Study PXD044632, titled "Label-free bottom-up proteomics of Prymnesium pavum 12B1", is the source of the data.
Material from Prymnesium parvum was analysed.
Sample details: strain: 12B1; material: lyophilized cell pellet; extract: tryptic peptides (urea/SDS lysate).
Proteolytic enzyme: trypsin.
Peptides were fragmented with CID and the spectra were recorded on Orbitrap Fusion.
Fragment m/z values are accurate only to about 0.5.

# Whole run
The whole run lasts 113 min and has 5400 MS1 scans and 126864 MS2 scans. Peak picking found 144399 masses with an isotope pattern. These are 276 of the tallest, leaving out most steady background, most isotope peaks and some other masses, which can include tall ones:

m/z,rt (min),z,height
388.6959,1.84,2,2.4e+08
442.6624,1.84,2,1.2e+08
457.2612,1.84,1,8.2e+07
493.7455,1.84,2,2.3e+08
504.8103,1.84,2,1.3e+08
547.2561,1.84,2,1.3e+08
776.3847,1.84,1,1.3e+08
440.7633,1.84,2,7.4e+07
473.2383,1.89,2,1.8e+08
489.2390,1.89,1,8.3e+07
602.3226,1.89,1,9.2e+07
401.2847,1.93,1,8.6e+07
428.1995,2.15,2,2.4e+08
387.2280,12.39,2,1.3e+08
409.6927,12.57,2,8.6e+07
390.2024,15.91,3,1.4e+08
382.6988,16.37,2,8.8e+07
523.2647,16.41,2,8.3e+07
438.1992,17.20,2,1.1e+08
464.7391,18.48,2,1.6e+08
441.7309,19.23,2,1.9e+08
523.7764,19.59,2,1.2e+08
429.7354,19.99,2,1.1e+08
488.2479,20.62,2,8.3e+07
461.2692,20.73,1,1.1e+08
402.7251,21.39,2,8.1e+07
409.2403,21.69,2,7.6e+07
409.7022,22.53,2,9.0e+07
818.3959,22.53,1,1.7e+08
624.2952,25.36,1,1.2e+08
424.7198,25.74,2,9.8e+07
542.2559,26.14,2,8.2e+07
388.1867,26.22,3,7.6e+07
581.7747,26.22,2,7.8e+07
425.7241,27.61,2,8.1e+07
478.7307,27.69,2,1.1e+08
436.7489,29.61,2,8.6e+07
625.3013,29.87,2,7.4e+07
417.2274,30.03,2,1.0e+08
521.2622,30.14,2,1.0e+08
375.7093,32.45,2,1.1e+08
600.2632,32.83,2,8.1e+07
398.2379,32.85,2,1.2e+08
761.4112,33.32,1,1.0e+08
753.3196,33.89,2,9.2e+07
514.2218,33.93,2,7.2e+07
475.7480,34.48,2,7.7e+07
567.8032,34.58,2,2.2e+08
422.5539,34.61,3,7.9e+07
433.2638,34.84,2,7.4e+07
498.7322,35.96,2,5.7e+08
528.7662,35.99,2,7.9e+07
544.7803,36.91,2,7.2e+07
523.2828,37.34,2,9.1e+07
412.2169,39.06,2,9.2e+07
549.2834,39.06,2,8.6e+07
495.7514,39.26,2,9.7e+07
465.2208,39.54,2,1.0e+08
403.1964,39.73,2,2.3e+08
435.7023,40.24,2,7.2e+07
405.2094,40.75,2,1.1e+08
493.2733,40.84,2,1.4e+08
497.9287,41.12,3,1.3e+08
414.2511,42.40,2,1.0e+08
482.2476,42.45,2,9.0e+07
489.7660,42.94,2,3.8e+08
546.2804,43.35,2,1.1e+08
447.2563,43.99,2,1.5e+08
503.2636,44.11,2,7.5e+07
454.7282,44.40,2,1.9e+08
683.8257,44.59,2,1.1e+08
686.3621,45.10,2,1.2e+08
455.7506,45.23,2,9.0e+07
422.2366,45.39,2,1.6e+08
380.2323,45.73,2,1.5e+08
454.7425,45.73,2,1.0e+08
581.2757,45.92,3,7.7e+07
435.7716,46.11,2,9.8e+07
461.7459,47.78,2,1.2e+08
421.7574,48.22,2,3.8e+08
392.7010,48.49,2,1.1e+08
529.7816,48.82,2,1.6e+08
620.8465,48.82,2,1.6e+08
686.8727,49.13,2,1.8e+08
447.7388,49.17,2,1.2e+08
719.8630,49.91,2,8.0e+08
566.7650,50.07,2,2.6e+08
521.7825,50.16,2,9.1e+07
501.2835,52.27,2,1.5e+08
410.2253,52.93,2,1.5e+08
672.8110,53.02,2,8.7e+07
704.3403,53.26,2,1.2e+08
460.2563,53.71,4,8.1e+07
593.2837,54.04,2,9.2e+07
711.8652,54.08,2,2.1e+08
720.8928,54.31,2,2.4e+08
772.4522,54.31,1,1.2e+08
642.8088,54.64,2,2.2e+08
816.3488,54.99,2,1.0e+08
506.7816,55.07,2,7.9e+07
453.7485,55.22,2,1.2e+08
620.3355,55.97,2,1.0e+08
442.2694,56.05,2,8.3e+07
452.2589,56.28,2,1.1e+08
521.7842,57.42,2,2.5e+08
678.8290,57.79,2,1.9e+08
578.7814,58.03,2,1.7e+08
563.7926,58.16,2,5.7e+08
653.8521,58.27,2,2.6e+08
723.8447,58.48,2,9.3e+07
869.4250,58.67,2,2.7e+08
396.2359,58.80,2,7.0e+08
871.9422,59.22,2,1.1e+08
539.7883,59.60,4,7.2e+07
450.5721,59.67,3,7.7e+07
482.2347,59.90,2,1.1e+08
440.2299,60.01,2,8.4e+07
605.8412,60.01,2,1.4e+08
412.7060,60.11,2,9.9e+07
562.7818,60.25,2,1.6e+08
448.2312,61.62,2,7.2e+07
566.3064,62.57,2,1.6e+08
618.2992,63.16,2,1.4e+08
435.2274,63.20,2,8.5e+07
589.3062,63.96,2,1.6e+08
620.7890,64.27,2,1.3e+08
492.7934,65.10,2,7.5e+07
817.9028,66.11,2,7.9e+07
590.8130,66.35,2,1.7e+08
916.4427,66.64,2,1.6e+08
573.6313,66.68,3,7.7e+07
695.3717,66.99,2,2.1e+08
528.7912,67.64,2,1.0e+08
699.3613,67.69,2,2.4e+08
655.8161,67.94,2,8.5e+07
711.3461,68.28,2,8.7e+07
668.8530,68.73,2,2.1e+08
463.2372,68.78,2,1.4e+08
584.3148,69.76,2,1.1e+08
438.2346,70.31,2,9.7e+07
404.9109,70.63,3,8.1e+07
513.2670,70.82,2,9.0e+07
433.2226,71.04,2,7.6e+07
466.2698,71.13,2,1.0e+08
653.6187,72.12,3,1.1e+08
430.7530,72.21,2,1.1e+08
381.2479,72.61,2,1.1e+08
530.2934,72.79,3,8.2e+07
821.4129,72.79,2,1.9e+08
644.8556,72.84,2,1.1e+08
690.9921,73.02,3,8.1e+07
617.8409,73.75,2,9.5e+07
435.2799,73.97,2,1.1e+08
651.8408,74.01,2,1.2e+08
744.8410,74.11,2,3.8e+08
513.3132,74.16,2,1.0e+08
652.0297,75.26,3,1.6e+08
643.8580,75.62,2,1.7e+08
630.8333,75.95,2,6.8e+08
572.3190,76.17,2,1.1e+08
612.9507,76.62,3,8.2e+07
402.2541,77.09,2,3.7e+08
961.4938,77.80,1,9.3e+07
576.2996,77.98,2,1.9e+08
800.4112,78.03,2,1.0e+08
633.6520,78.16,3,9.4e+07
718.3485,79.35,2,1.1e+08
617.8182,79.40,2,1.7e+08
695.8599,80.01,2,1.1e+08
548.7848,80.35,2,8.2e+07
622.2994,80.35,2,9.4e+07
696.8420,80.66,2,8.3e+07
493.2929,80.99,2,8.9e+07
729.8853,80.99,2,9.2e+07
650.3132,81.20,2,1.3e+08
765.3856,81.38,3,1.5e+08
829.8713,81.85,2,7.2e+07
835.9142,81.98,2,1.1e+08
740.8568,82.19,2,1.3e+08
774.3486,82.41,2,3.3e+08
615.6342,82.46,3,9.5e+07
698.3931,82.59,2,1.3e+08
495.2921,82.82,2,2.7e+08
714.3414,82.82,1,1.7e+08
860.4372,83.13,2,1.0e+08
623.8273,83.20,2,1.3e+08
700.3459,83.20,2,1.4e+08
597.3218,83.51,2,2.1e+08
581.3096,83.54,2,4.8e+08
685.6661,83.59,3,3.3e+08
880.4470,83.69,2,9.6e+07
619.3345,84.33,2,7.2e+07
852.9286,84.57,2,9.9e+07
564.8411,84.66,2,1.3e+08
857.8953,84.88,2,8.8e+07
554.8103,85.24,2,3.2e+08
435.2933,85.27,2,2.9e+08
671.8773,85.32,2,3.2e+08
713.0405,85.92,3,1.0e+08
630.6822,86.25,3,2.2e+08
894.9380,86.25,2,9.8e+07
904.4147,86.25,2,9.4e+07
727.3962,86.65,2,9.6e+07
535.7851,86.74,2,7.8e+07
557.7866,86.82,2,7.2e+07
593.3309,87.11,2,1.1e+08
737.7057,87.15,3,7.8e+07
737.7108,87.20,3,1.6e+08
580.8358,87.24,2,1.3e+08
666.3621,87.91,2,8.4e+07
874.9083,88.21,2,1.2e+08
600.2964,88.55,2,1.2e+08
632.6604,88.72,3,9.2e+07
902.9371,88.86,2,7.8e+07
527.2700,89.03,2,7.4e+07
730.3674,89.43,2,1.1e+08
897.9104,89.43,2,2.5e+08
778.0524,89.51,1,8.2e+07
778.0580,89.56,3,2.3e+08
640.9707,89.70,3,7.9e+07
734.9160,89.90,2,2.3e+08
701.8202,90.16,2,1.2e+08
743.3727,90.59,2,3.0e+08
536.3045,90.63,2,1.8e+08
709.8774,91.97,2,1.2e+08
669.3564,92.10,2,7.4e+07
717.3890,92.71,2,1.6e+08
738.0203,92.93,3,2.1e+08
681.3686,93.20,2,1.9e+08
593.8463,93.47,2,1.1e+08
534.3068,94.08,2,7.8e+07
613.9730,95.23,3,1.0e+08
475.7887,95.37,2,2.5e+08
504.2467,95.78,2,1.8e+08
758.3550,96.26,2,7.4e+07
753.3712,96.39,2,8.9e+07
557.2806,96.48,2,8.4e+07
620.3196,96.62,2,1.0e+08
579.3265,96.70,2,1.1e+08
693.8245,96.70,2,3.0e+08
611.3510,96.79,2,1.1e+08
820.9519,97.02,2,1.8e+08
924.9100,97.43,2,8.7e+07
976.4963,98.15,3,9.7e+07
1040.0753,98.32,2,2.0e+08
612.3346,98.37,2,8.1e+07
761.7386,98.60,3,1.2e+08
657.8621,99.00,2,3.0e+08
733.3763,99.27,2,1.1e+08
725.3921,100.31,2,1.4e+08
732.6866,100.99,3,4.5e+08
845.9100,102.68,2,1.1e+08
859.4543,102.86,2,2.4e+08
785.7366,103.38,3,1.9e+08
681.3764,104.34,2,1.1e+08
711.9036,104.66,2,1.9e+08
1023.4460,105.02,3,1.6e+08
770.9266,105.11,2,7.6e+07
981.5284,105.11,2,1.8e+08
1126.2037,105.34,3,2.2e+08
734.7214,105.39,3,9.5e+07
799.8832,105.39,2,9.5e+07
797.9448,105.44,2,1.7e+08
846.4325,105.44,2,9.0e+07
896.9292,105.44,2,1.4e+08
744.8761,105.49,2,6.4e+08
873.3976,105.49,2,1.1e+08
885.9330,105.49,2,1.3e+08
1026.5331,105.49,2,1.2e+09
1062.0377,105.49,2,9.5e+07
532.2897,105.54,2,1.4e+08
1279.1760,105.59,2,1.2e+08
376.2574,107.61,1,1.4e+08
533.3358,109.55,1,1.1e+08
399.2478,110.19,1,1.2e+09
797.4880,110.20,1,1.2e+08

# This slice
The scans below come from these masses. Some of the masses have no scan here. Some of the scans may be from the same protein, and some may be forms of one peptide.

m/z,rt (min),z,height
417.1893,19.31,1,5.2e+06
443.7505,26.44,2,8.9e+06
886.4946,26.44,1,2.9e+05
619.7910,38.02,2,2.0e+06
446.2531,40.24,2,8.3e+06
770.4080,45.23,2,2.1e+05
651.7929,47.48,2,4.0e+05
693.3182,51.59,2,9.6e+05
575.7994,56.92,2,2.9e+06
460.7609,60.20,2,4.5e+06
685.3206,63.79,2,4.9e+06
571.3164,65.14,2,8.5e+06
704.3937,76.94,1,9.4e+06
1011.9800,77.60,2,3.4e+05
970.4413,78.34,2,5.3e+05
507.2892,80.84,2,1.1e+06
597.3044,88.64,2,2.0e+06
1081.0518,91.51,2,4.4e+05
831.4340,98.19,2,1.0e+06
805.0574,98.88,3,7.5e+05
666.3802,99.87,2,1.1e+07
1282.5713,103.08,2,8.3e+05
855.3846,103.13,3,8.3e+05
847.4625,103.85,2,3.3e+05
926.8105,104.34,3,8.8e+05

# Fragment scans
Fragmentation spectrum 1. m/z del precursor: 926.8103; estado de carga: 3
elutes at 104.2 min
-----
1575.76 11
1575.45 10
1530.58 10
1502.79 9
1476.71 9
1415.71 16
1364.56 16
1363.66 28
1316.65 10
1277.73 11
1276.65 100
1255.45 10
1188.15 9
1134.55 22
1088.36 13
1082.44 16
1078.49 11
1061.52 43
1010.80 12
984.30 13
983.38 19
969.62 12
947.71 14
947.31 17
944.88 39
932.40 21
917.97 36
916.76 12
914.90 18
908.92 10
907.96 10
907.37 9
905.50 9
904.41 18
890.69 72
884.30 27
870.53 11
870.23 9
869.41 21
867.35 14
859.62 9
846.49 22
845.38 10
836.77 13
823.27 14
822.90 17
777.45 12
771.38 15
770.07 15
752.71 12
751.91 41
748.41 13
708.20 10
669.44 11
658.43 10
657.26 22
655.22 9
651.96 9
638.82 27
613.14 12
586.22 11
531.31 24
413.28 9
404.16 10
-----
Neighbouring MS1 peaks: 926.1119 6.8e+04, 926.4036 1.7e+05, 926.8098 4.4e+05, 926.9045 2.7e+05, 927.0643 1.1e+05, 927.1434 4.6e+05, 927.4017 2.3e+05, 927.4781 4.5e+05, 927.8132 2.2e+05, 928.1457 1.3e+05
Proposed peptide: SALPAHSLLPM[+15.9949]PALSPTMTSGNLAAWK (confidence 75%); or SALPAHSLLP[+15.9949]MPALSPTMTSGNLAAWK (confidence 10%)
These differ only in where the modification sits.
Source protein: Acetyltransferase component of pyruvate dehydrogenase complex (AB1Y20_005809, A0AB34J0U7)
Peak annotations under the best match:
m/z 404.16: y3
m/z 638.82: y12++
m/z 651.96: b13++
m/z 751.91: b15++
m/z 777.45: b8
m/z 822.90: y16++
m/z 836.77: y24+++
m/z 846.49: y8
m/z 890.69: b9
m/z 916.76: b18++
m/z 944.88: y18++
m/z 947.31: y9
m/z 969.62: b10-H2O
m/z 1010.80: b20++
m/z 1061.52: y10-NH3
m/z 1078.49: y10
m/z 1134.55: b11
m/z 1188.15: b24++
m/z 1276.65: y12
m/z 1277.73: y12 isotope
m/z 1316.65: b26++
m/z 1363.66: y13
m/z 1364.56: y13 isotope
m/z 1415.71: b14
m/z 1476.71: y14
m/z 1502.79: b15

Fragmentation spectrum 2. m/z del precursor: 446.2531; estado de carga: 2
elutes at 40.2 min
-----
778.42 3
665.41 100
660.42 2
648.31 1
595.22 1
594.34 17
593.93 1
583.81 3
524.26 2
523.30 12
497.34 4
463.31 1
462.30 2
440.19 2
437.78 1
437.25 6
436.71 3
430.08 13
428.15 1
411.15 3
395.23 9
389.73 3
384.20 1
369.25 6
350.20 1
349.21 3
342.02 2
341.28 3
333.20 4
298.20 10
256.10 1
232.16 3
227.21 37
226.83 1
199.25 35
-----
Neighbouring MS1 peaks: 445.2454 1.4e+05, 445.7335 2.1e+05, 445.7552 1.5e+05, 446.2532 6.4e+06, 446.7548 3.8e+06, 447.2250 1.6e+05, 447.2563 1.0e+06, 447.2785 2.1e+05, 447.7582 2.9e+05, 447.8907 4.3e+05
Proposed peptide: LLAAQYGR (confidence 99%)
Source protein: Acetyltransferase component of pyruvate dehydrogenase complex (AB1Y20_005809, A0AB34J0U7)
Peak annotations:
m/z 199.25: a2
m/z 227.21: b2
m/z 232.16: y2
m/z 298.20: b3
m/z 333.20: y6++
m/z 341.28: a4
m/z 369.25: b4
m/z 389.73: y7++
m/z 395.23: y3
m/z 437.25: p-H2O++
m/z 497.34: b5
m/z 523.30: y4
m/z 524.26: y4 isotope
m/z 594.34: y5
m/z 595.22: y5 isotope
m/z 660.42: b6
m/z 665.41: y6
m/z 778.42: y7

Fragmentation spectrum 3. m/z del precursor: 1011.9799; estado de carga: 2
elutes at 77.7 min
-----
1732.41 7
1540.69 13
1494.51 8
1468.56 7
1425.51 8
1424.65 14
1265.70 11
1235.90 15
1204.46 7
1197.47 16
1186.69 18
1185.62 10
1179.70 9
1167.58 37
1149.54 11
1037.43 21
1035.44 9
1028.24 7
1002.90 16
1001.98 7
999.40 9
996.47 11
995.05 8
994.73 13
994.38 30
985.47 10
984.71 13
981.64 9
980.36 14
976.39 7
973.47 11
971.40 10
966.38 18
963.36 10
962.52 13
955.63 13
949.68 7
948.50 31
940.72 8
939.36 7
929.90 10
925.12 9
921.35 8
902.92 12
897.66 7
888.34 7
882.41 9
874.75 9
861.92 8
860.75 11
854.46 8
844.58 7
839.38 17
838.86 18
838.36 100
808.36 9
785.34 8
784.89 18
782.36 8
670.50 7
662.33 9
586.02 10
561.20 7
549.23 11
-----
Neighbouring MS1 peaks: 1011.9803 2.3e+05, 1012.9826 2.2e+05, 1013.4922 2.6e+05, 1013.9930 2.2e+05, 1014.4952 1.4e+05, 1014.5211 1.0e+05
Proposed peptide: VLATVDGGLC[+57.0215]AQPAC[+57.0215]YAEK (confidence 90%)
Source protein: Beta-galactosidase (AB1Y20_008075, A0AB34ISN6)
Peak annotations:
m/z 808.36: b9-H2O
m/z 838.36: y7
m/z 948.50: y8-H2O
m/z 949.68: y8-H2O isotope
m/z 962.52: y18++
m/z 966.38: y8
m/z 1002.90: p-H2O++
m/z 1037.43: y9
m/z 1167.58: b12-H2O
m/z 1185.62: b12
m/z 1197.47: y10
m/z 1424.65: y13
m/z 1425.51: y13 isotope

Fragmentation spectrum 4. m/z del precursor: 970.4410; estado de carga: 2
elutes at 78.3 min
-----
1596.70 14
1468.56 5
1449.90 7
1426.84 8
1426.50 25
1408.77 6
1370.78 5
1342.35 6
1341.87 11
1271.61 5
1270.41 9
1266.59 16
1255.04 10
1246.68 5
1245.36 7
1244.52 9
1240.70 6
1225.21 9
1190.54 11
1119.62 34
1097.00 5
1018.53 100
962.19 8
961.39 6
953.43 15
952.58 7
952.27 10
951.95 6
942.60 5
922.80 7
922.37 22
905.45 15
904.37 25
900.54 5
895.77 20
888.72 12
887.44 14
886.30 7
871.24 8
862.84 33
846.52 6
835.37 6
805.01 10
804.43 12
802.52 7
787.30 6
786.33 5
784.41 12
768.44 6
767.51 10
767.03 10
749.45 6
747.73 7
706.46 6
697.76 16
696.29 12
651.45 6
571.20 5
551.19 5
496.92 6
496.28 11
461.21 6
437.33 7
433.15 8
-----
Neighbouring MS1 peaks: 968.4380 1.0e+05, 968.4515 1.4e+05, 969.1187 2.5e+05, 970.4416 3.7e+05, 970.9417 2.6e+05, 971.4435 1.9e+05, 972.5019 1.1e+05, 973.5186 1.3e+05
Proposed peptide: TNQGIC[+57.0215]FTPGPAAEDAYK (confidence 99%)
Source protein: a variant or close relative of Uncharacterized protein (AB1Y20_021938, A0AB34JHC7)
Peak annotations:
m/z 461.21: y9++
m/z 496.28: y4 or b5-H2O
m/z 696.29: y6
m/z 749.45: y7-H2O
m/z 767.51: y7
m/z 768.44: y7 isotope
m/z 804.43: b7-NH3
m/z 846.52: y8-H2O
m/z 862.84: y16++
m/z 904.37: b8-H2O or y9-NH3
m/z 922.37: b8
m/z 961.39: p-H2O++
m/z 1018.53: y10
m/z 1119.62: y11
m/z 1244.52: b12
m/z 1245.36: b12 isotope
m/z 1266.59: y12
m/z 1426.50: y13
m/z 1596.70: y15

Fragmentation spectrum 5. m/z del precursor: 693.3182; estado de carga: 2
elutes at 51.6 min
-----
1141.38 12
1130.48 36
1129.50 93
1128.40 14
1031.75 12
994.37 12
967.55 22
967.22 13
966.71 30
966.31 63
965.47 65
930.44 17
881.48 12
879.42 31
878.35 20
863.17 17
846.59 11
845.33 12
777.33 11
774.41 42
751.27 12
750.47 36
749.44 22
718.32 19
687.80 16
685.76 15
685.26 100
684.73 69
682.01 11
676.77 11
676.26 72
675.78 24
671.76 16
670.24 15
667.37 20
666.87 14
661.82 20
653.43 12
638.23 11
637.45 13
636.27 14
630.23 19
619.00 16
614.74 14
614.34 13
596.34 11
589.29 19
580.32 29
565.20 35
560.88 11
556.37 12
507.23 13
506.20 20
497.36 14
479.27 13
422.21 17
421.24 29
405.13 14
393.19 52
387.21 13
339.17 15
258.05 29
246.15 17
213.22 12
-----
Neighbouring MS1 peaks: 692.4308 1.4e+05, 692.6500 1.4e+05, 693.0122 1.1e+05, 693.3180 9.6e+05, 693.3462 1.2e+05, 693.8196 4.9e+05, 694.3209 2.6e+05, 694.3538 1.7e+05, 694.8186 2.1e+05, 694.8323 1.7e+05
Proposed peptide: TGVYSENELM[+15.9949]AR (confidence 99%)
Source protein: Sugar phosphate transporter domain-containing protein (AB1Y20_023510, A0AB34JFM8)
Peak annotations:
m/z 246.15: y2
m/z 258.05: b3
m/z 393.19: y3
m/z 421.24: b4
m/z 506.20: y4
m/z 565.20: y9++
m/z 614.34: y10++
m/z 684.73: p-H2O++
m/z 685.26: p-NH3++
m/z 749.44: y6
m/z 878.35: y7
m/z 965.47: y8
m/z 1128.40: y9

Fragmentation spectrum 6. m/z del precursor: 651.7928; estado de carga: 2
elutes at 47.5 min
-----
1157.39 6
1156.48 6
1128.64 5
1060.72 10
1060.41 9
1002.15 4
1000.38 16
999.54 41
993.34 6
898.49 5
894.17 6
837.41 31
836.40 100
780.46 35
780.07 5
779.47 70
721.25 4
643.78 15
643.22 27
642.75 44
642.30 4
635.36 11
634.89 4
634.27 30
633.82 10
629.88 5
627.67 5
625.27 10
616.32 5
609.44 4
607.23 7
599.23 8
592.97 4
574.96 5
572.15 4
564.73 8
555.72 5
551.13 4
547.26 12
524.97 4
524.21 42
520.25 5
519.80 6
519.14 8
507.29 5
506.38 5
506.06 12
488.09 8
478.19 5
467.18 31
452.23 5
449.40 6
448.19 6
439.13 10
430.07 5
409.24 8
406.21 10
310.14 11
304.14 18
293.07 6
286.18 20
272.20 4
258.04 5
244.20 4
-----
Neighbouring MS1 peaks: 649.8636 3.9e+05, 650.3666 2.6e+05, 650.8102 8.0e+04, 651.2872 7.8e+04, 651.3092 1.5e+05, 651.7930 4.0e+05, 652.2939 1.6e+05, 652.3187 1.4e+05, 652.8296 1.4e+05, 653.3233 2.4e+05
Proposed peptide: SSEYGPGTDVYK (confidence 99%)
Source protein: Protein transport protein SEC23 (AB1Y20_010625, A0AB34IP75)
Peak annotations:
m/z 286.18: b3-H2O
m/z 293.07: y2-NH3
m/z 304.14: b3
m/z 310.14: y2
m/z 409.24: y3
m/z 439.13: a4
m/z 467.18: b4
m/z 506.06: b5-H2O
m/z 524.21: b5 or y4
m/z 564.73: y10++
m/z 607.23: y5-H2O
m/z 625.27: y5
m/z 642.75: p-H2O++
m/z 779.47: y7
m/z 836.40: y8
m/z 837.41: y8 isotope
m/z 993.34: b10
m/z 999.54: y9
m/z 1000.38: y9 isotope
m/z 1156.48: b11

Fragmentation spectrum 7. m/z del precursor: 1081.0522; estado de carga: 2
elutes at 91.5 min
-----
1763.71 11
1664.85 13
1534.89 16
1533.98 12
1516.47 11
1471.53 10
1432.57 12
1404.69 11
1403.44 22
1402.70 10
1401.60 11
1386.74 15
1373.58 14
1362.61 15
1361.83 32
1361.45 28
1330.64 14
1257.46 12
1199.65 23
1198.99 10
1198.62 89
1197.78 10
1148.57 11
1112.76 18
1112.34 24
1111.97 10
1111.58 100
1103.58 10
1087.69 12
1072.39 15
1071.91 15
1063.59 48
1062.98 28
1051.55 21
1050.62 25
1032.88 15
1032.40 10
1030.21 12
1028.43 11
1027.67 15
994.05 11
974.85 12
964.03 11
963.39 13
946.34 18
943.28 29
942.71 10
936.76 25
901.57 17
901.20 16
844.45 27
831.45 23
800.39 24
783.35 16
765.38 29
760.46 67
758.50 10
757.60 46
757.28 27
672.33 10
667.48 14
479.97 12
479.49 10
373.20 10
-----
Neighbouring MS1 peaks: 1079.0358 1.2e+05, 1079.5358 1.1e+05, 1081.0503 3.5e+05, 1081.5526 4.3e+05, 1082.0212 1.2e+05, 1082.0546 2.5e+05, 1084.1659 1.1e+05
Proposed peptide: QLGVVMTAYSPLGSPGTGQAAR (confidence 90%)
Source protein: NADP-dependent oxidoreductase domain-containing protein (AB1Y20_018573, A0AB34JS90)
Peak annotations:
m/z 479.49: b5-H2O
m/z 757.60: y8
m/z 758.50: y8 isotope
m/z 783.35: b8-NH3
m/z 800.39: b8
m/z 844.45: y9
m/z 901.57: y10
m/z 946.34: b9-NH3
m/z 963.39: b9
m/z 1032.40: b10-H2O
m/z 1050.62: b10
m/z 1051.55: b10 isotope
m/z 1071.91: p-H2O++
m/z 1111.58: y12
m/z 1198.62: y13
m/z 1361.83: y14
m/z 1386.74: b14-H2O
m/z 1432.57: y15
m/z 1533.98: y16
m/z 1664.85: y17
m/z 1763.71: y18

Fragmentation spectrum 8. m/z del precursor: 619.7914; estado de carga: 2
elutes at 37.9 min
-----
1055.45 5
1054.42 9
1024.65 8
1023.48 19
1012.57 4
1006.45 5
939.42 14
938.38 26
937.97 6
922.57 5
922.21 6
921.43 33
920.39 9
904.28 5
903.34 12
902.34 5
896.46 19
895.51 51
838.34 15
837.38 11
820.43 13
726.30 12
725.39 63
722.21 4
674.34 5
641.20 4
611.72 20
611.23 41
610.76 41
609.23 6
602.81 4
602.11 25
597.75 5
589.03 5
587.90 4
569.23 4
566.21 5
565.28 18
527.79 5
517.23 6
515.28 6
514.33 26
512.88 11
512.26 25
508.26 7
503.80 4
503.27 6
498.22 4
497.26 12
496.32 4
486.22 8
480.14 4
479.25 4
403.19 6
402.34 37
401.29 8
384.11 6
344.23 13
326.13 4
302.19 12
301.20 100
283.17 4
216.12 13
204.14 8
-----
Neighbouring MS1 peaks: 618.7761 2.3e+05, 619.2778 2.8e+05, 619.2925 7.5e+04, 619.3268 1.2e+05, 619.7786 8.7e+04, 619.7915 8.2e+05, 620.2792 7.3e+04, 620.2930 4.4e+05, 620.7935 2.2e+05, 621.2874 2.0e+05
Proposed peptide: TNQGIC[+57.0215]YTPGK (confidence 99%)
Source protein: Uncharacterized protein (AB1Y20_021938, A0AB34JHC7)
Peak annotations:
m/z 204.14: y2
m/z 216.12: b2
m/z 301.20: y3
m/z 326.13: b3-H2O
m/z 344.23: b3
m/z 384.11: b4-NH3
m/z 401.29: b4
m/z 402.34: y4
m/z 403.19: y4 isotope
m/z 496.32: b5-H2O
m/z 497.26: b5-NH3
m/z 498.22: b5-NH3 isotope
m/z 512.26: y9++
m/z 514.33: b5
m/z 515.28: b5 isotope
m/z 565.28: y5
m/z 566.21: y5 isotope
m/z 611.23: p-H2O++
m/z 674.34: b6
m/z 725.39: y6
m/z 726.30: y6 isotope
m/z 820.43: y7-H2O or b7-NH3
m/z 837.38: b7
m/z 838.34: y7
m/z 895.51: y8
m/z 896.46: y8 isotope
m/z 920.39: b8-H2O
m/z 921.43: b8-NH3
m/z 938.38: b8
m/z 939.42: b8 isotope
m/z 1006.45: y9-NH3
m/z 1023.48: y9
m/z 1024.65: y9 isotope

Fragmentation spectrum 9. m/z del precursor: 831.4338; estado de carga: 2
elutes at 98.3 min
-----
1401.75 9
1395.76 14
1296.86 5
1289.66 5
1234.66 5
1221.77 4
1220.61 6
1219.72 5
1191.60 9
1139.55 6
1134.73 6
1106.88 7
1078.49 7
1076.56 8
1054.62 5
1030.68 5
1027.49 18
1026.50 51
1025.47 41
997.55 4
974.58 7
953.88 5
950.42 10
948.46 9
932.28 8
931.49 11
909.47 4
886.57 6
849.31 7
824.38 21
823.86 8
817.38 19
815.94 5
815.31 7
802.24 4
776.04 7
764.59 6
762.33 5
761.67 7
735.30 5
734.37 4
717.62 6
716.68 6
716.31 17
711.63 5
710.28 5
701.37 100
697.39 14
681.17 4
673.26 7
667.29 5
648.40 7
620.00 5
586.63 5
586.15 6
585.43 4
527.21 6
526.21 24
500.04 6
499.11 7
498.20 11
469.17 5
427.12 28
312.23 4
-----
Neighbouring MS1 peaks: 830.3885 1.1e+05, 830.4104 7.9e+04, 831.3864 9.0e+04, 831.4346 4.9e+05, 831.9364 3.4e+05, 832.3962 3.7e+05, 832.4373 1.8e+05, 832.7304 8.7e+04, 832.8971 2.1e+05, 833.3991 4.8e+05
Proposed peptide: not identified

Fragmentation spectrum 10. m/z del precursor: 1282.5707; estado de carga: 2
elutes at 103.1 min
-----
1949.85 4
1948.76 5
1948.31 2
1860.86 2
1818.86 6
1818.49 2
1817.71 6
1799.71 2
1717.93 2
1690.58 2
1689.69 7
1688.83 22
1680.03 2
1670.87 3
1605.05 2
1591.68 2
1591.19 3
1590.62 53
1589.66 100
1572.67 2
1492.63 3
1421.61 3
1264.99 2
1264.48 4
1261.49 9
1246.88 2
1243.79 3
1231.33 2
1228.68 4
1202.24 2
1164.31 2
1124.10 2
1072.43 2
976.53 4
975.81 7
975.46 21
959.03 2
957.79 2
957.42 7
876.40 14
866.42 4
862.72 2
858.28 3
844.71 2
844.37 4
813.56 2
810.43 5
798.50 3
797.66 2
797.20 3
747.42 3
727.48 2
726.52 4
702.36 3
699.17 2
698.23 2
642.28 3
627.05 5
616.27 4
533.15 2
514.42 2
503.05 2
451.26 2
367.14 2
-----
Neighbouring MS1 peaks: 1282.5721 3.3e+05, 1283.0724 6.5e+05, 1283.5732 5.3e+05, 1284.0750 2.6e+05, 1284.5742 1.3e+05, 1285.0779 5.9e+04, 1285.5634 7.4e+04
Proposed peptide: AC[+57.0215]SLALMEVPAC[+57.0215]NSSYTEEYIR (confidence 99%)
Source protein: Acetyltransferase component of pyruvate dehydrogenase complex (AB1Y20_005809, A0AB34J0U7)
Peak annotations:
m/z 451.26: y3
m/z 503.05: b5
m/z 616.27: b6
m/z 747.42: b7
m/z 810.43: y6
m/z 858.28: b8-H2O
m/z 876.40: b8
m/z 957.42: b9-H2O
m/z 975.46: b9
m/z 1261.49: y10
m/z 1421.61: y11
m/z 1492.63: y12
m/z 1589.66: y13
m/z 1590.62: y13 isotope
m/z 1670.87: y14-H2O
m/z 1688.83: y14
m/z 1689.69: y14 isotope
m/z 1817.71: y15
m/z 1948.76: y16
m/z 1949.85: y16 isotope

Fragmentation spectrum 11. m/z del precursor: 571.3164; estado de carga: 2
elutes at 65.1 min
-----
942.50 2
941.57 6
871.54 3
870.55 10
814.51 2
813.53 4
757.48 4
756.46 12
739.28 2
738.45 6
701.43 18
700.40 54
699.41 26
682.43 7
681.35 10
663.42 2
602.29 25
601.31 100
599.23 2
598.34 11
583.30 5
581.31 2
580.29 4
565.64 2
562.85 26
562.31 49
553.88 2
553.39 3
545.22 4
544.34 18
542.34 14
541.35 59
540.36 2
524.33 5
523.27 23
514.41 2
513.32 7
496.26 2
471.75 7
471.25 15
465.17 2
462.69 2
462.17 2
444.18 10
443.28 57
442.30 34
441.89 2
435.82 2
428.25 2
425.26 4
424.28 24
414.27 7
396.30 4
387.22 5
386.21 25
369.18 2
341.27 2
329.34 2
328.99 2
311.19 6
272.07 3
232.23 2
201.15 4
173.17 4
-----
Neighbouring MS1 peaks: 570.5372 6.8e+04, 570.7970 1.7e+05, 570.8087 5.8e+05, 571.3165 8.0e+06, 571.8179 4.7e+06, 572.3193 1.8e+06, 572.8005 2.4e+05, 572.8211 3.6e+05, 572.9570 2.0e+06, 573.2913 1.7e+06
Proposed peptide: SLAGLVGTGPGGR (confidence 99%)
Source protein: Acetyltransferase component of pyruvate dehydrogenase complex (AB1Y20_005809, A0AB34J0U7)
Peak annotations:
m/z 173.17: a2
m/z 201.15: b2
m/z 232.23: y2
m/z 311.19: b4-H2O
m/z 386.21: y4
m/z 387.22: y4 isotope
m/z 414.27: a5
m/z 424.28: b5-H2O
m/z 435.82: y10++
m/z 442.30: b5
m/z 443.28: y5
m/z 444.18: y5 isotope
m/z 471.25: y11++
m/z 513.32: a6
m/z 523.27: b6-H2O
m/z 524.33: b6-H2O isotope
m/z 541.35: b6
m/z 542.34: b6 isotope
m/z 544.34: y6
m/z 545.22: y6 isotope
m/z 562.31: p-H2O++
m/z 580.29: b7-H2O
m/z 581.31: b7-H2O isotope
m/z 583.30: y7-H2O
m/z 598.34: b7
m/z 599.23: b7 isotope
m/z 601.31: y7
m/z 602.29: y7 isotope
m/z 681.35: b8-H2O
m/z 699.41: b8
m/z 700.40: y8
m/z 701.43: y8 isotope
m/z 738.45: b9-H2O
m/z 739.28: b9-H2O isotope
m/z 756.46: b9
m/z 757.48: b9 isotope
m/z 813.53: y9
m/z 814.51: y9 isotope
m/z 870.55: y10
m/z 871.54: y10 isotope
m/z 941.57: y11
m/z 942.50: y11 isotope

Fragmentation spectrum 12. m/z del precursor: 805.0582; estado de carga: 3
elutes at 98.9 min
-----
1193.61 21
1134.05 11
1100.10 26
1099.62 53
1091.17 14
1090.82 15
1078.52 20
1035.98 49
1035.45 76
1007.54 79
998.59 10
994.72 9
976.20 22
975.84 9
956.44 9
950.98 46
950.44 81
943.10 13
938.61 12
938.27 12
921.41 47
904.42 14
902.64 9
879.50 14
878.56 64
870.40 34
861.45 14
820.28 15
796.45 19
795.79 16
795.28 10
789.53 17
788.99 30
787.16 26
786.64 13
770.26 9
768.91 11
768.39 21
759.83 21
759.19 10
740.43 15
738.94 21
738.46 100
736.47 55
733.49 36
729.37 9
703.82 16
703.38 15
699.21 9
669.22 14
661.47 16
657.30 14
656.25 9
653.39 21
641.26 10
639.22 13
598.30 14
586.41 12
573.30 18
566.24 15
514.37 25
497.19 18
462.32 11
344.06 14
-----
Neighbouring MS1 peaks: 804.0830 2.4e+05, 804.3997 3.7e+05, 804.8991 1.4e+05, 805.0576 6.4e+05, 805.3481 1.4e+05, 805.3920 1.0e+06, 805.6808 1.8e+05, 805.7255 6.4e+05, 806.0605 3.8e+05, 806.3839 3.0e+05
Compared with scan 8, this peptide measures about 1174.58 Da heavier. The peaks in common include scan 8's b3 and b5. Shifted by that mass, divided by the ion's charge: scan 8's y9++ to 1099.62 (y20++ here).
Proposed peptide: TNQGIC[+57.0215]YTPGKDAEAAYEALIK (confidence 99%)
Source protein: Uncharacterized protein (AB1Y20_021938, A0AB34JHC7)
Peak annotations:
m/z 344.06: b3
m/z 497.19: b5-NH3
m/z 514.37: b5
m/z 573.30: y5
m/z 656.25: b6-H2O
m/z 657.30: b6-NH3
m/z 661.47: y12++
m/z 703.82: b13++
m/z 733.49: y20+++
m/z 736.47: y6
m/z 738.46: y14++
m/z 768.39: b14++
m/z 788.99: y15++
m/z 820.28: b7-NH3
m/z 861.45: y8-NH3 or y16-H2O++
m/z 870.40: y16++
m/z 878.56: y8
m/z 879.50: y8 isotope
m/z 950.44: y17++
m/z 1007.54: y9
m/z 1035.45: b9
m/z 1035.98: y19++
m/z 1078.52: y10
m/z 1099.62: y20++
m/z 1134.05: b21++
m/z 1193.61: y11

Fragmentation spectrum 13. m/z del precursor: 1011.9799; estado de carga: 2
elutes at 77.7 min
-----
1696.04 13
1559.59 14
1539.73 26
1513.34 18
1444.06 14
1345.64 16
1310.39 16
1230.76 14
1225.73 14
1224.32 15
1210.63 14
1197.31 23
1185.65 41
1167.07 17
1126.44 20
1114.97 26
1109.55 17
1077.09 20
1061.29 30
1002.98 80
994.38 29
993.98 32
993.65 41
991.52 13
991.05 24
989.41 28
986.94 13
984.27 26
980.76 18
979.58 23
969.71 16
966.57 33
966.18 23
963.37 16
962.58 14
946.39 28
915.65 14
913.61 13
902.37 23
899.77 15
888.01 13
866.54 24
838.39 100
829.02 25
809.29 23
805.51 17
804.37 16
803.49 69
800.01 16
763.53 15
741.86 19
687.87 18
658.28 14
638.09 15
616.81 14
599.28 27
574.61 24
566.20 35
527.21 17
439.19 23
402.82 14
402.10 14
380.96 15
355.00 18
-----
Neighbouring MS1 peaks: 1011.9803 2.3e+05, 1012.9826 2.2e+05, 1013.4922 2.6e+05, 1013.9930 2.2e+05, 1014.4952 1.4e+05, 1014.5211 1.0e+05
The same precursor as scan 3 and at about the same time. Shared peaks include that scan's b12, y7, y8, y10 and y18++.
Proposed peptide: VLATVDGGLC[+57.0215]AQPAC[+57.0215]YAEK (confidence 99%)
Source protein: Beta-galactosidase (AB1Y20_008075, A0AB34ISN6)
Peak annotations:
m/z 599.28: b6
m/z 838.39: y7
m/z 962.58: y18++
m/z 966.57: y8
m/z 1002.98: p-H2O++
m/z 1185.65: b12
m/z 1197.31: y10
m/z 1310.39: y11
m/z 1539.73: y14

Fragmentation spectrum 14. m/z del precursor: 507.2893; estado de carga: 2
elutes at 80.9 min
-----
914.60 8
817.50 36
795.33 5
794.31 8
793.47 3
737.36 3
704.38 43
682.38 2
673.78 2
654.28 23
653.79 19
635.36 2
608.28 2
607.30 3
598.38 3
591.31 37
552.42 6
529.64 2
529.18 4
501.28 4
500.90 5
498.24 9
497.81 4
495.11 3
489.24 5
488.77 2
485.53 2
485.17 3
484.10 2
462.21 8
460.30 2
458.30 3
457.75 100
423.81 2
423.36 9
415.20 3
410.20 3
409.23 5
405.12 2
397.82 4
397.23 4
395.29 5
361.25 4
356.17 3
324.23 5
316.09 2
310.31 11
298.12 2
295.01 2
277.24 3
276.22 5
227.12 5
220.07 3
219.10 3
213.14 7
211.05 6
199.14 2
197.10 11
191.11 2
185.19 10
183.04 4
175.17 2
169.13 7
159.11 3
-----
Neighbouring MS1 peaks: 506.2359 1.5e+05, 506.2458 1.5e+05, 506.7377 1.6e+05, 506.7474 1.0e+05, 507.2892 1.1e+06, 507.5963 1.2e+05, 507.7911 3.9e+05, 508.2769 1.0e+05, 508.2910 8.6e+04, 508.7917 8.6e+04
Proposed peptide: VPIIETWR (confidence 99%)
Source protein: NADP-dependent oxidoreductase domain-containing protein (AB1Y20_018573, A0AB34JS90)
Peak annotations:
m/z 159.11: imm(W)
m/z 169.13: a2
m/z 175.17: y1
m/z 197.10: b2
m/z 310.31: b3
m/z 361.25: y2
m/z 409.23: y6++
m/z 423.36: b4
m/z 457.75: y7++
m/z 462.21: y3
m/z 498.24: p-H2O++
m/z 552.42: b5
m/z 591.31: y4
m/z 635.36: b6-H2O
m/z 704.38: y5
m/z 817.50: y6
m/z 914.60: y7

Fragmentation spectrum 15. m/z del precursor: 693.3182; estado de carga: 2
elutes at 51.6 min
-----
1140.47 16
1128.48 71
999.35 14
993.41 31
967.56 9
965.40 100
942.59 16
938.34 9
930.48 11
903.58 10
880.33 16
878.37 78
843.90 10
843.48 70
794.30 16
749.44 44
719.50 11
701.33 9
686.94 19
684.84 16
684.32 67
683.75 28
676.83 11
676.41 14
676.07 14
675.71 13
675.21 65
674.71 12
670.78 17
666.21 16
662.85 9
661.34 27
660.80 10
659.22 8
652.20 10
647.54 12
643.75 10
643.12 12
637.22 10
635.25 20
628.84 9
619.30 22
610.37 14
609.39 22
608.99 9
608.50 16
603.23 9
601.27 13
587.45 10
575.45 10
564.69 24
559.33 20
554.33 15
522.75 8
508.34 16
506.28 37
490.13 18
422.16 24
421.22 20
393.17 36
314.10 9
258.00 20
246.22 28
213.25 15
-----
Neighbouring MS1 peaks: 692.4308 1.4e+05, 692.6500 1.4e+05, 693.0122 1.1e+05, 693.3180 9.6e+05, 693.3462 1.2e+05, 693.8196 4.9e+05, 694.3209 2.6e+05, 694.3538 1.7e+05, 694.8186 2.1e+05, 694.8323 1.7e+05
Same precursor as scan 5 and at about the same time. Recurring here: scan 5's b4, y2, y3, y4, y6, y7, y8 and y9.
Proposed peptide: TGVYSENELM[+15.9949]AR (confidence 99%)
Source protein: Sugar phosphate transporter domain-containing protein (AB1Y20_023510, A0AB34JFM8)
Peak annotations:
m/z 246.22: y2
m/z 258.00: b3
m/z 393.17: y3
m/z 421.22: b4
m/z 490.13: b5-H2O
m/z 506.28: y4
m/z 508.34: b5
m/z 564.69: y9++
m/z 619.30: b6-H2O
m/z 635.25: y5
m/z 637.22: b6
m/z 684.32: p-H2O++
m/z 749.44: y6
m/z 878.37: y7
m/z 880.33: b8
m/z 965.40: y8
m/z 993.41: b9
m/z 1128.48: y9
m/z 1140.47: b10

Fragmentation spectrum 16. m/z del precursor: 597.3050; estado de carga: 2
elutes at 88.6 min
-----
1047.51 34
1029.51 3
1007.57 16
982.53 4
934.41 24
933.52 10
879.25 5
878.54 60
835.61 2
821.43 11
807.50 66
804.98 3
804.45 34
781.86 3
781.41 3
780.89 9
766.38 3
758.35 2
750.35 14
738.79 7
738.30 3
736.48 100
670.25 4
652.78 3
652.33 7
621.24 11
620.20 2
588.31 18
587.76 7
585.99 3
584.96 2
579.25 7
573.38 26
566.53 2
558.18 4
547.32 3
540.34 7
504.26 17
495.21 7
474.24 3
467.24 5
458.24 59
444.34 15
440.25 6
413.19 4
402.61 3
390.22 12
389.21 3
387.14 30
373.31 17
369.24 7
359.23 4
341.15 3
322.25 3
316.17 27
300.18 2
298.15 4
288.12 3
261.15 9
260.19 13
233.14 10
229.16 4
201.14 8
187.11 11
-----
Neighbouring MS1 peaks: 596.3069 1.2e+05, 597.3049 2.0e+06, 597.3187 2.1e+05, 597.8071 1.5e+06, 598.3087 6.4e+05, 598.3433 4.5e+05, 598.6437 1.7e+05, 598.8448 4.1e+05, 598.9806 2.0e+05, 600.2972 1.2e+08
Relative to scan 12, this peptide measures about 1219.56 Da lighter. Shared peaks include scan 12's y5, y6, y8 and y9.
Proposed peptide: DAEAAYEALIK (confidence 99%)
Source protein: Uncharacterized protein (AB1Y20_021938, A0AB34JHC7)
Peak annotations:
m/z 187.11: b2
m/z 260.19: y2
m/z 288.12: a3
m/z 298.15: b3-H2O
m/z 316.17: b3
m/z 359.23: a4
m/z 369.24: b4-H2O
m/z 373.31: y3
m/z 387.14: b4
m/z 440.25: b5-H2O
m/z 444.34: y4
m/z 458.24: b5
m/z 504.26: y9++
m/z 573.38: y5
m/z 588.31: p-H2O++
m/z 621.24: b6
m/z 736.48: y6
m/z 750.35: b7
m/z 807.50: y7
m/z 821.43: b8
m/z 878.54: y8
m/z 934.41: b9
m/z 1007.57: y9
m/z 1029.51: b10-H2O
m/z 1047.51: b10

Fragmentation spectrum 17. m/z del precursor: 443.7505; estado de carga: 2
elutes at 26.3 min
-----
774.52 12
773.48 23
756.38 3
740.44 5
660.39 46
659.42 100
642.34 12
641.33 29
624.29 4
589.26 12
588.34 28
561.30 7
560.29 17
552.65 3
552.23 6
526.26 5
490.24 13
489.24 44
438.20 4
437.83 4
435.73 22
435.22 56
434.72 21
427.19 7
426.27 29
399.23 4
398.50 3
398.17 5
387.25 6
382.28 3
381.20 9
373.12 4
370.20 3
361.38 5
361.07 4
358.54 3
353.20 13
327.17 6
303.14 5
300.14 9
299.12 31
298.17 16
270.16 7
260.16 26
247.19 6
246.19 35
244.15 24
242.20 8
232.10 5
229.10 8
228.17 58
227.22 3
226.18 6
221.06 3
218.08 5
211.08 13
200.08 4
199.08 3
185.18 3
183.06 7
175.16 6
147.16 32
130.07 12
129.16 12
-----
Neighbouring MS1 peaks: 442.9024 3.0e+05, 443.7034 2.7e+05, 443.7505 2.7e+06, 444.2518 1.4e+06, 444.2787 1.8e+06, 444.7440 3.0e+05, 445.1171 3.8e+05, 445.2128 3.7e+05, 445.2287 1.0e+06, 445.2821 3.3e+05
Proposed peptide: INAVQDVK (confidence 99%)
Source protein: Acetyltransferase component of pyruvate dehydrogenase complex (AB1Y20_005809, A0AB34J0U7)
Peak annotations:
m/z 129.16: y1-H2O
m/z 130.07: y1-NH3
m/z 147.16: y1
m/z 200.08: a2
m/z 211.08: b2-NH3
m/z 228.17: b2
m/z 246.19: y2
m/z 299.12: b3
m/z 361.07: y3
m/z 381.20: b4-NH3
m/z 382.28: b4-NH3 isotope
m/z 387.25: y7++
m/z 398.17: b4
m/z 435.22: p-H2O++
m/z 489.24: y4
m/z 490.24: y4 isotope
m/z 526.26: b5
m/z 588.34: y5
m/z 589.26: y5 isotope
m/z 624.29: b6-NH3
m/z 641.33: b6
m/z 659.42: y6
m/z 660.39: y6 isotope
m/z 740.44: b7
m/z 756.38: y7-NH3
m/z 773.48: y7
m/z 774.52: y7 isotope

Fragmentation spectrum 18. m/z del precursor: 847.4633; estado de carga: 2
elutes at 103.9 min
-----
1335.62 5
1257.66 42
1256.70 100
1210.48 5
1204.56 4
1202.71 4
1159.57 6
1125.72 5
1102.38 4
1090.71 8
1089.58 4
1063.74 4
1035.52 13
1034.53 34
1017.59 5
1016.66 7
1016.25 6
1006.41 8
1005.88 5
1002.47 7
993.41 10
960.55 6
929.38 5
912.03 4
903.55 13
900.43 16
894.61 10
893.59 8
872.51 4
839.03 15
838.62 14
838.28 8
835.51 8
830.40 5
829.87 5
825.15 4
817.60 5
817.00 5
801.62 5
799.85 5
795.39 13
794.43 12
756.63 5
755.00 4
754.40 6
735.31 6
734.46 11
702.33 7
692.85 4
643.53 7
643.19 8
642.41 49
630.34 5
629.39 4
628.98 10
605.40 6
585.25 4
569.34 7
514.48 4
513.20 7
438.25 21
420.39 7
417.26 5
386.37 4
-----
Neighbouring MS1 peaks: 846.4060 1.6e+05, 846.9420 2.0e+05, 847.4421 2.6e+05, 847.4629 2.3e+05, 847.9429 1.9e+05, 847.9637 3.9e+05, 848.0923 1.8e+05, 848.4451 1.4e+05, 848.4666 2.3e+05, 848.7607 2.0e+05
Proposed peptide: PIVQPGPGVDFGLLER (confidence 90%)
Source protein: Protein transport protein SEC23 (AB1Y20_010625, A0AB34IP75)
Peak annotations:
m/z 417.26: y3
m/z 420.39: b4-H2O
m/z 438.25: b4
m/z 569.34: y5-H2O
m/z 628.98: y12++
m/z 734.46: y6
m/z 735.31: y6 isotope
m/z 838.62: p-H2O++
m/z 960.55: b10
m/z 1089.58: b11-H2O
m/z 1090.71: b11-NH3
m/z 1159.57: y11
m/z 1256.70: y12
m/z 1257.66: y12 isotope

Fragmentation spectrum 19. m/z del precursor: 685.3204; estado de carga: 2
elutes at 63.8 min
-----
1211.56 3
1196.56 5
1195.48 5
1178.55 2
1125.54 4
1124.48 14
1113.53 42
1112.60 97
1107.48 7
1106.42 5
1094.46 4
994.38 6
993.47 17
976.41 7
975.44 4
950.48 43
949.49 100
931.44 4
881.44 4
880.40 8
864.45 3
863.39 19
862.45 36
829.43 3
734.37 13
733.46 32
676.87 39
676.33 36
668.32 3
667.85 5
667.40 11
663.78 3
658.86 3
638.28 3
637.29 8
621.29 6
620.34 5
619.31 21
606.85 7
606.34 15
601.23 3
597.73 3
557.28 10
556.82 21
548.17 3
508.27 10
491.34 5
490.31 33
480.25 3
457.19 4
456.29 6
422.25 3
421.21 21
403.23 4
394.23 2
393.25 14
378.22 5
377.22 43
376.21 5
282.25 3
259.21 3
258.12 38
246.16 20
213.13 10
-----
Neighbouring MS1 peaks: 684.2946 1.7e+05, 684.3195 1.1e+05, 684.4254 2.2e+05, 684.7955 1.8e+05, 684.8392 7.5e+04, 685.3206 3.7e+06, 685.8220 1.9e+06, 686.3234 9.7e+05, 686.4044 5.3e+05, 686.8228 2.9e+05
Against scan 5, this peptide measures about 16.00 Da lighter. Recurring here: scan 5's b3, b4 and y2. Shifted by that mass: that scan's y3 to 377.22, y4 to 490.31, y6 to 733.46, y7 to 862.45, y8 to 949.49.
Proposed peptide: TGVYSENELMAR (confidence 99%)
Source protein: Sugar phosphate transporter domain-containing protein (AB1Y20_023510, A0AB34JFM8)
Peak annotations:
m/z 246.16: y2
m/z 258.12: b3
m/z 377.22: y3
m/z 378.22: y3 isotope
m/z 393.25: a4
m/z 403.23: b4-H2O
m/z 421.21: b4
m/z 422.25: b4 isotope
m/z 480.25: a5
m/z 490.31: y4
m/z 491.34: y4 isotope
m/z 508.27: b5
m/z 556.82: y9++
m/z 601.23: y5-H2O
m/z 606.34: y10++
m/z 619.31: y5
m/z 620.34: y5 isotope
m/z 637.29: b6
m/z 638.28: b6 isotope
m/z 676.33: p-H2O++
m/z 733.46: y6
m/z 734.37: y6 isotope
m/z 862.45: y7
m/z 880.40: b8
m/z 881.44: b8 isotope
m/z 931.44: y8-H2O
m/z 949.49: y8
m/z 950.48: y8 isotope
m/z 975.44: b9-H2O
m/z 976.41: b9-NH3
m/z 993.47: b9
m/z 994.38: b9 isotope
m/z 1094.46: y9-H2O
m/z 1106.42: b10-H2O
m/z 1107.48: b10-NH3
m/z 1112.60: y9
m/z 1113.53: y9 isotope
m/z 1124.48: b10
m/z 1125.54: b10 isotope
m/z 1178.55: b11-NH3
m/z 1195.48: b11
m/z 1196.56: b11 isotope
m/z 1211.56: y10

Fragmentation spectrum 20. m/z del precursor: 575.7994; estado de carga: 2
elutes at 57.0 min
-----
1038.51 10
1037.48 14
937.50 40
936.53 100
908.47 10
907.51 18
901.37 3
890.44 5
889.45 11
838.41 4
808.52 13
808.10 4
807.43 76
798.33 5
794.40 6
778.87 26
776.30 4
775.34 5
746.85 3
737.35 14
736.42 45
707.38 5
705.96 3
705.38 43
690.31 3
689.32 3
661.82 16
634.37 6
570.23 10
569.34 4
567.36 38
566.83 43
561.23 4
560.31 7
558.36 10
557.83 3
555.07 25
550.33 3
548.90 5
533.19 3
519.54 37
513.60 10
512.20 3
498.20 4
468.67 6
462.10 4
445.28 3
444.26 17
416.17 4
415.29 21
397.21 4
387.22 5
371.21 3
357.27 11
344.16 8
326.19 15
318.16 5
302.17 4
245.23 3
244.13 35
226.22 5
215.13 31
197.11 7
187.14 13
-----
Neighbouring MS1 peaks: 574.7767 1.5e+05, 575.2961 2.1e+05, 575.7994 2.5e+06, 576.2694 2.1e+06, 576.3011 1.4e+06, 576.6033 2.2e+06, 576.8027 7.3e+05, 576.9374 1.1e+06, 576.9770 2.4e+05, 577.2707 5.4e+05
Proposed peptide: ITEAYESLPK (confidence 99%)
Source protein: Uncharacterized protein (AB1Y20_021938, A0AB34JHC7)
Peak annotations:
m/z 187.14: a2
m/z 197.11: b2-H2O
m/z 215.13: b2
m/z 226.22: y2-H2O
m/z 244.13: y2
m/z 326.19: b3-H2O
m/z 344.16: b3
m/z 357.27: y3
m/z 387.22: a4
m/z 397.21: b4-H2O
m/z 415.29: b4
m/z 416.17: b4 isotope
m/z 444.26: y4
m/z 445.28: y4 isotope
m/z 519.54: y9++
m/z 550.33: a5
m/z 560.31: b5-H2O
m/z 566.83: p-H2O++
m/z 689.32: b6-H2O
m/z 707.38: b6
m/z 736.42: y6
m/z 737.35: y6 isotope
m/z 794.40: b7
m/z 807.43: y7
m/z 889.45: b8-H2O
m/z 890.44: b8-H2O isotope
m/z 907.51: b8
m/z 908.47: b8 isotope
m/z 936.53: y8
m/z 937.50: y8 isotope
m/z 1037.48: y9
m/z 1038.51: y9 isotope

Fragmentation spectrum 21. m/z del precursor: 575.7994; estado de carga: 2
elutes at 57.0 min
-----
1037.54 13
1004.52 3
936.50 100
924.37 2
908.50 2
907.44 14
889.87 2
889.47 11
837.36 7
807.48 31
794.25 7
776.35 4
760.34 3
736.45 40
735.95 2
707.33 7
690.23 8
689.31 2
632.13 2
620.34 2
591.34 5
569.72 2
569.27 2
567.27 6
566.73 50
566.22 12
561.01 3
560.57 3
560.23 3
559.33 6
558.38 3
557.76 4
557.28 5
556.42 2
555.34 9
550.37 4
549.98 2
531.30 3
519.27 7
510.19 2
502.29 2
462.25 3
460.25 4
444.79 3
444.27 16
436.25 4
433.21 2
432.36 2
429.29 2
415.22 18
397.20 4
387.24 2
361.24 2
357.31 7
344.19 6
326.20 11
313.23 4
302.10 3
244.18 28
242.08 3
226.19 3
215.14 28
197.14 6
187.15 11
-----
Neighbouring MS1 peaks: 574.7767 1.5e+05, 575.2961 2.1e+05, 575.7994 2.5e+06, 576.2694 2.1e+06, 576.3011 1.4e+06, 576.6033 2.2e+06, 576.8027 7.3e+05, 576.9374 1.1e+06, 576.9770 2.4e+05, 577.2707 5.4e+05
The same precursor as scan 20 and at about the same time. Recurring here: scan 20's y2, y3, y4, y6, y7, y8, y9 and y9++.
Proposed peptide: ITEAYESLPK (confidence 99%)
Source protein: Uncharacterized protein (AB1Y20_021938, A0AB34JHC7)
Peak annotations:
m/z 187.15: a2
m/z 197.14: b2-H2O
m/z 215.14: b2
m/z 226.19: y2-H2O
m/z 244.18: y2
m/z 326.20: b3-H2O
m/z 344.19: b3
m/z 357.31: y3
m/z 397.20: b4-H2O
m/z 415.22: b4
m/z 444.27: y4
m/z 519.27: y9++
m/z 555.34: y5-H2O
m/z 556.42: y5-H2O isotope
m/z 566.73: p-H2O++
m/z 689.31: b6-H2O
m/z 707.33: b6
m/z 736.45: y6
m/z 776.35: b7-H2O
m/z 794.25: b7
m/z 807.48: y7
m/z 889.47: b8-H2O
m/z 907.44: b8
m/z 908.50: b8 isotope
m/z 936.50: y8
m/z 1004.52: b9
m/z 1037.54: y9

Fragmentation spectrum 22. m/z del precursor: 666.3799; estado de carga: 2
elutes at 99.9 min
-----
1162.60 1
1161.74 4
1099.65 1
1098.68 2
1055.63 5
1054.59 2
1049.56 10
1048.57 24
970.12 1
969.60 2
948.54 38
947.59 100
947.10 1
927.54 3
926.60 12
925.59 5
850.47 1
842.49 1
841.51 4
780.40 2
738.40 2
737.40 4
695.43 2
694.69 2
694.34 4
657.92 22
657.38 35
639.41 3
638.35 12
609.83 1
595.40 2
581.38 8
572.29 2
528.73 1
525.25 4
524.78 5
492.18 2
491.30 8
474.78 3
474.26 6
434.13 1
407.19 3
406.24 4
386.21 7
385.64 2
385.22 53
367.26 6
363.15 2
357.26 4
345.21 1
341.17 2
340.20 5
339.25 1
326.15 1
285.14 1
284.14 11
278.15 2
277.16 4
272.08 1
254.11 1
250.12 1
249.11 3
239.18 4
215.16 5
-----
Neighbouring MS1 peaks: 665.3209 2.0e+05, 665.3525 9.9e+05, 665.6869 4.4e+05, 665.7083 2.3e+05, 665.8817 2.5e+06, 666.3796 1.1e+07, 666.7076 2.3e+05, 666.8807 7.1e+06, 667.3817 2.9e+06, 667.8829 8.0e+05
Proposed peptide: GLLTPIVFGAESK (confidence 99%)
Source protein: Acetyltransferase component of pyruvate dehydrogenase complex (AB1Y20_005809, A0AB34J0U7)
Peak annotations:
m/z 284.14: b3
m/z 357.26: a4
m/z 363.15: y3
m/z 367.26: b4-H2O
m/z 385.22: b4
m/z 491.30: y5
m/z 492.18: y5 isotope
m/z 524.78: y10++
m/z 581.38: y11++
m/z 595.40: b6
m/z 638.35: y6
m/z 639.41: y6 isotope
m/z 657.38: p-H2O++
m/z 694.34: b7
m/z 737.40: y7
m/z 738.40: y7 isotope
m/z 841.51: b8
m/z 842.49: b8 isotope
m/z 947.59: y9
m/z 948.54: y9 isotope
m/z 969.60: b10
m/z 1048.57: y10
m/z 1049.56: y10 isotope
m/z 1161.74: y11
m/z 1162.60: y11 isotope

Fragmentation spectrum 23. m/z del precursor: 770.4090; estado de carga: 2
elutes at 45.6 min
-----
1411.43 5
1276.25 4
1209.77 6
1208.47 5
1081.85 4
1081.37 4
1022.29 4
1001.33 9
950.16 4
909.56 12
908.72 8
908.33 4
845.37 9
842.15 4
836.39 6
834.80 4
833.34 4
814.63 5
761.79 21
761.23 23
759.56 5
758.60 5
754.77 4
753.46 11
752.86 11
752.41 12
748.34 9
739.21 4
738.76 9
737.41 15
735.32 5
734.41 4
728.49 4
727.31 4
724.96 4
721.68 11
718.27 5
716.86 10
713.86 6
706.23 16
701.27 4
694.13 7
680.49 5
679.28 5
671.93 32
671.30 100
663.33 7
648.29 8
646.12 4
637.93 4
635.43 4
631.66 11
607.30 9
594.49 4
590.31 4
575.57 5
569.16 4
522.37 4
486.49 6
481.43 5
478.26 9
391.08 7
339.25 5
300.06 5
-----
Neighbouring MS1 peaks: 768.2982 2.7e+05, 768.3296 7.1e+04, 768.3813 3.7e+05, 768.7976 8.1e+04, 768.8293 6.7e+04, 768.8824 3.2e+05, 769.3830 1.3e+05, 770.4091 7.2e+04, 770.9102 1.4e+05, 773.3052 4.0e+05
Proposed peptide: VVPNEGPDAAAKPFK (confidence 70%)
Source protein: Acetyltransferase component of pyruvate dehydrogenase complex (AB1Y20_005809, A0AB34J0U7), if the peptide is right
Peak annotations:
m/z 391.08: y3
m/z 522.37: b5-NH3
m/z 590.31: y5
m/z 671.30: y13++
m/z 761.23: p-H2O++
m/z 1001.33: y10

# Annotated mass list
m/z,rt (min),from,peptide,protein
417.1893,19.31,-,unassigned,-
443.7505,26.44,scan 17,INAVQDVK,Acetyltransferase component of pyruvate dehydrogenase complex (A0AB34J0U7)
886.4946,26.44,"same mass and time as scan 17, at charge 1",INAVQDVK,Acetyltransferase component of pyruvate dehydrogenase complex (A0AB34J0U7)
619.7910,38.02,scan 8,TNQGIC[+57.0215]YTPGK,Uncharacterized protein (A0AB34JHC7)
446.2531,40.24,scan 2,LLAAQYGR,Acetyltransferase component of pyruvate dehydrogenase complex (A0AB34J0U7)
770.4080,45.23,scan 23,VVPNEGPDAAAKPFK (uncertain),"Acetyltransferase component of pyruvate dehydrogenase complex (A0AB34J0U7), if the peptide is right"
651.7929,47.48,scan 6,SSEYGPGTDVYK,Protein transport protein SEC23 (A0AB34IP75)
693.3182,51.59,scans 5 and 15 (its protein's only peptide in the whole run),TGVYSENELM[+15.9949]AR,Sugar phosphate transporter domain-containing protein (A0AB34JFM8) (rests on one peptide)
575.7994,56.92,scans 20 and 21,ITEAYESLPK,Uncharacterized protein (A0AB34JHC7)
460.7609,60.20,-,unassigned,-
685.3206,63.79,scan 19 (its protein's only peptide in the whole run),TGVYSENELMAR,Sugar phosphate transporter domain-containing protein (A0AB34JFM8) (rests on one peptide)
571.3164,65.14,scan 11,SLAGLVGTGPGGR,Acetyltransferase component of pyruvate dehydrogenase complex (A0AB34J0U7)
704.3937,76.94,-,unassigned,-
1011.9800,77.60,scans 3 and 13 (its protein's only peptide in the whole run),VLATVDGGLC[+57.0215]AQPAC[+57.0215]YAEK,Beta-galactosidase (A0AB34ISN6) (rests on one peptide)
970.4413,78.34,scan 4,TNQGIC[+57.0215]FTPGPAAEDAYK,a variant or close relative of Uncharacterized protein (A0AB34JHC7)
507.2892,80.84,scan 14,VPIIETWR,NADP-dependent oxidoreductase domain-containing protein (A0AB34JS90)
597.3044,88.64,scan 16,DAEAAYEALIK,Uncharacterized protein (A0AB34JHC7)
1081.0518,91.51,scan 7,QLGVVMTAYSPLGSPGTGQAAR,NADP-dependent oxidoreductase domain-containing protein (A0AB34JS90)
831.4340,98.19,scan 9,unassigned,-
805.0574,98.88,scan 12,TNQGIC[+57.0215]YTPGKDAEAAYEALIK,Uncharacterized protein (A0AB34JHC7)
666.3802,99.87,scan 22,GLLTPIVFGAESK,Acetyltransferase component of pyruvate dehydrogenase complex (A0AB34J0U7)
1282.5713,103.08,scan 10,AC[+57.0215]SLALMEVPAC[+57.0215]NSSYTEEYIR,Acetyltransferase component of pyruvate dehydrogenase complex (A0AB34J0U7)
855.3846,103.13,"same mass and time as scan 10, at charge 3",AC[+57.0215]SLALMEVPAC[+57.0215]NSSYTEEYIR,Acetyltransferase component of pyruvate dehydrogenase complex (A0AB34J0U7)
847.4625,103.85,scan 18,PIVQPGPGVDFGLLER,Protein transport protein SEC23 (A0AB34IP75)
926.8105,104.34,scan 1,SALPAHSLLPM[+15.9949]PALSPTMTSGNLAAWK (site uncertain),Acetyltransferase component of pyruvate dehydrogenase complex (A0AB34J0U7)

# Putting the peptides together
- Scans 1, 2, 10, 11, 17 and 22: 6 peptides of Acetyltransferase component of pyruvate dehydrogenase complex (AB1Y20_005809, A0AB34J0U7). These scans cover residues 49-75, 203-223, 303-310, 320-341 and 357-369 of its 488 residues. Scan 23 may belong here too.
- Scans 4, 8, 12, 16, 20 and 21: 5 peptides of Uncharacterized protein (AB1Y20_021938, A0AB34JHC7) or of its close relatives.
- Scans 6 and 18: 2 peptides of Protein transport protein SEC23 (AB1Y20_010625, A0AB34IP75). These scans cover residues 110-125 and 953-964 of its 1022 residues.
- Scans 7 and 14: 2 peptides of NADP-dependent oxidoreductase domain-containing protein (AB1Y20_018573, A0AB34JS90). These scans cover residues 169-176 and 233-254 of its 365 residues.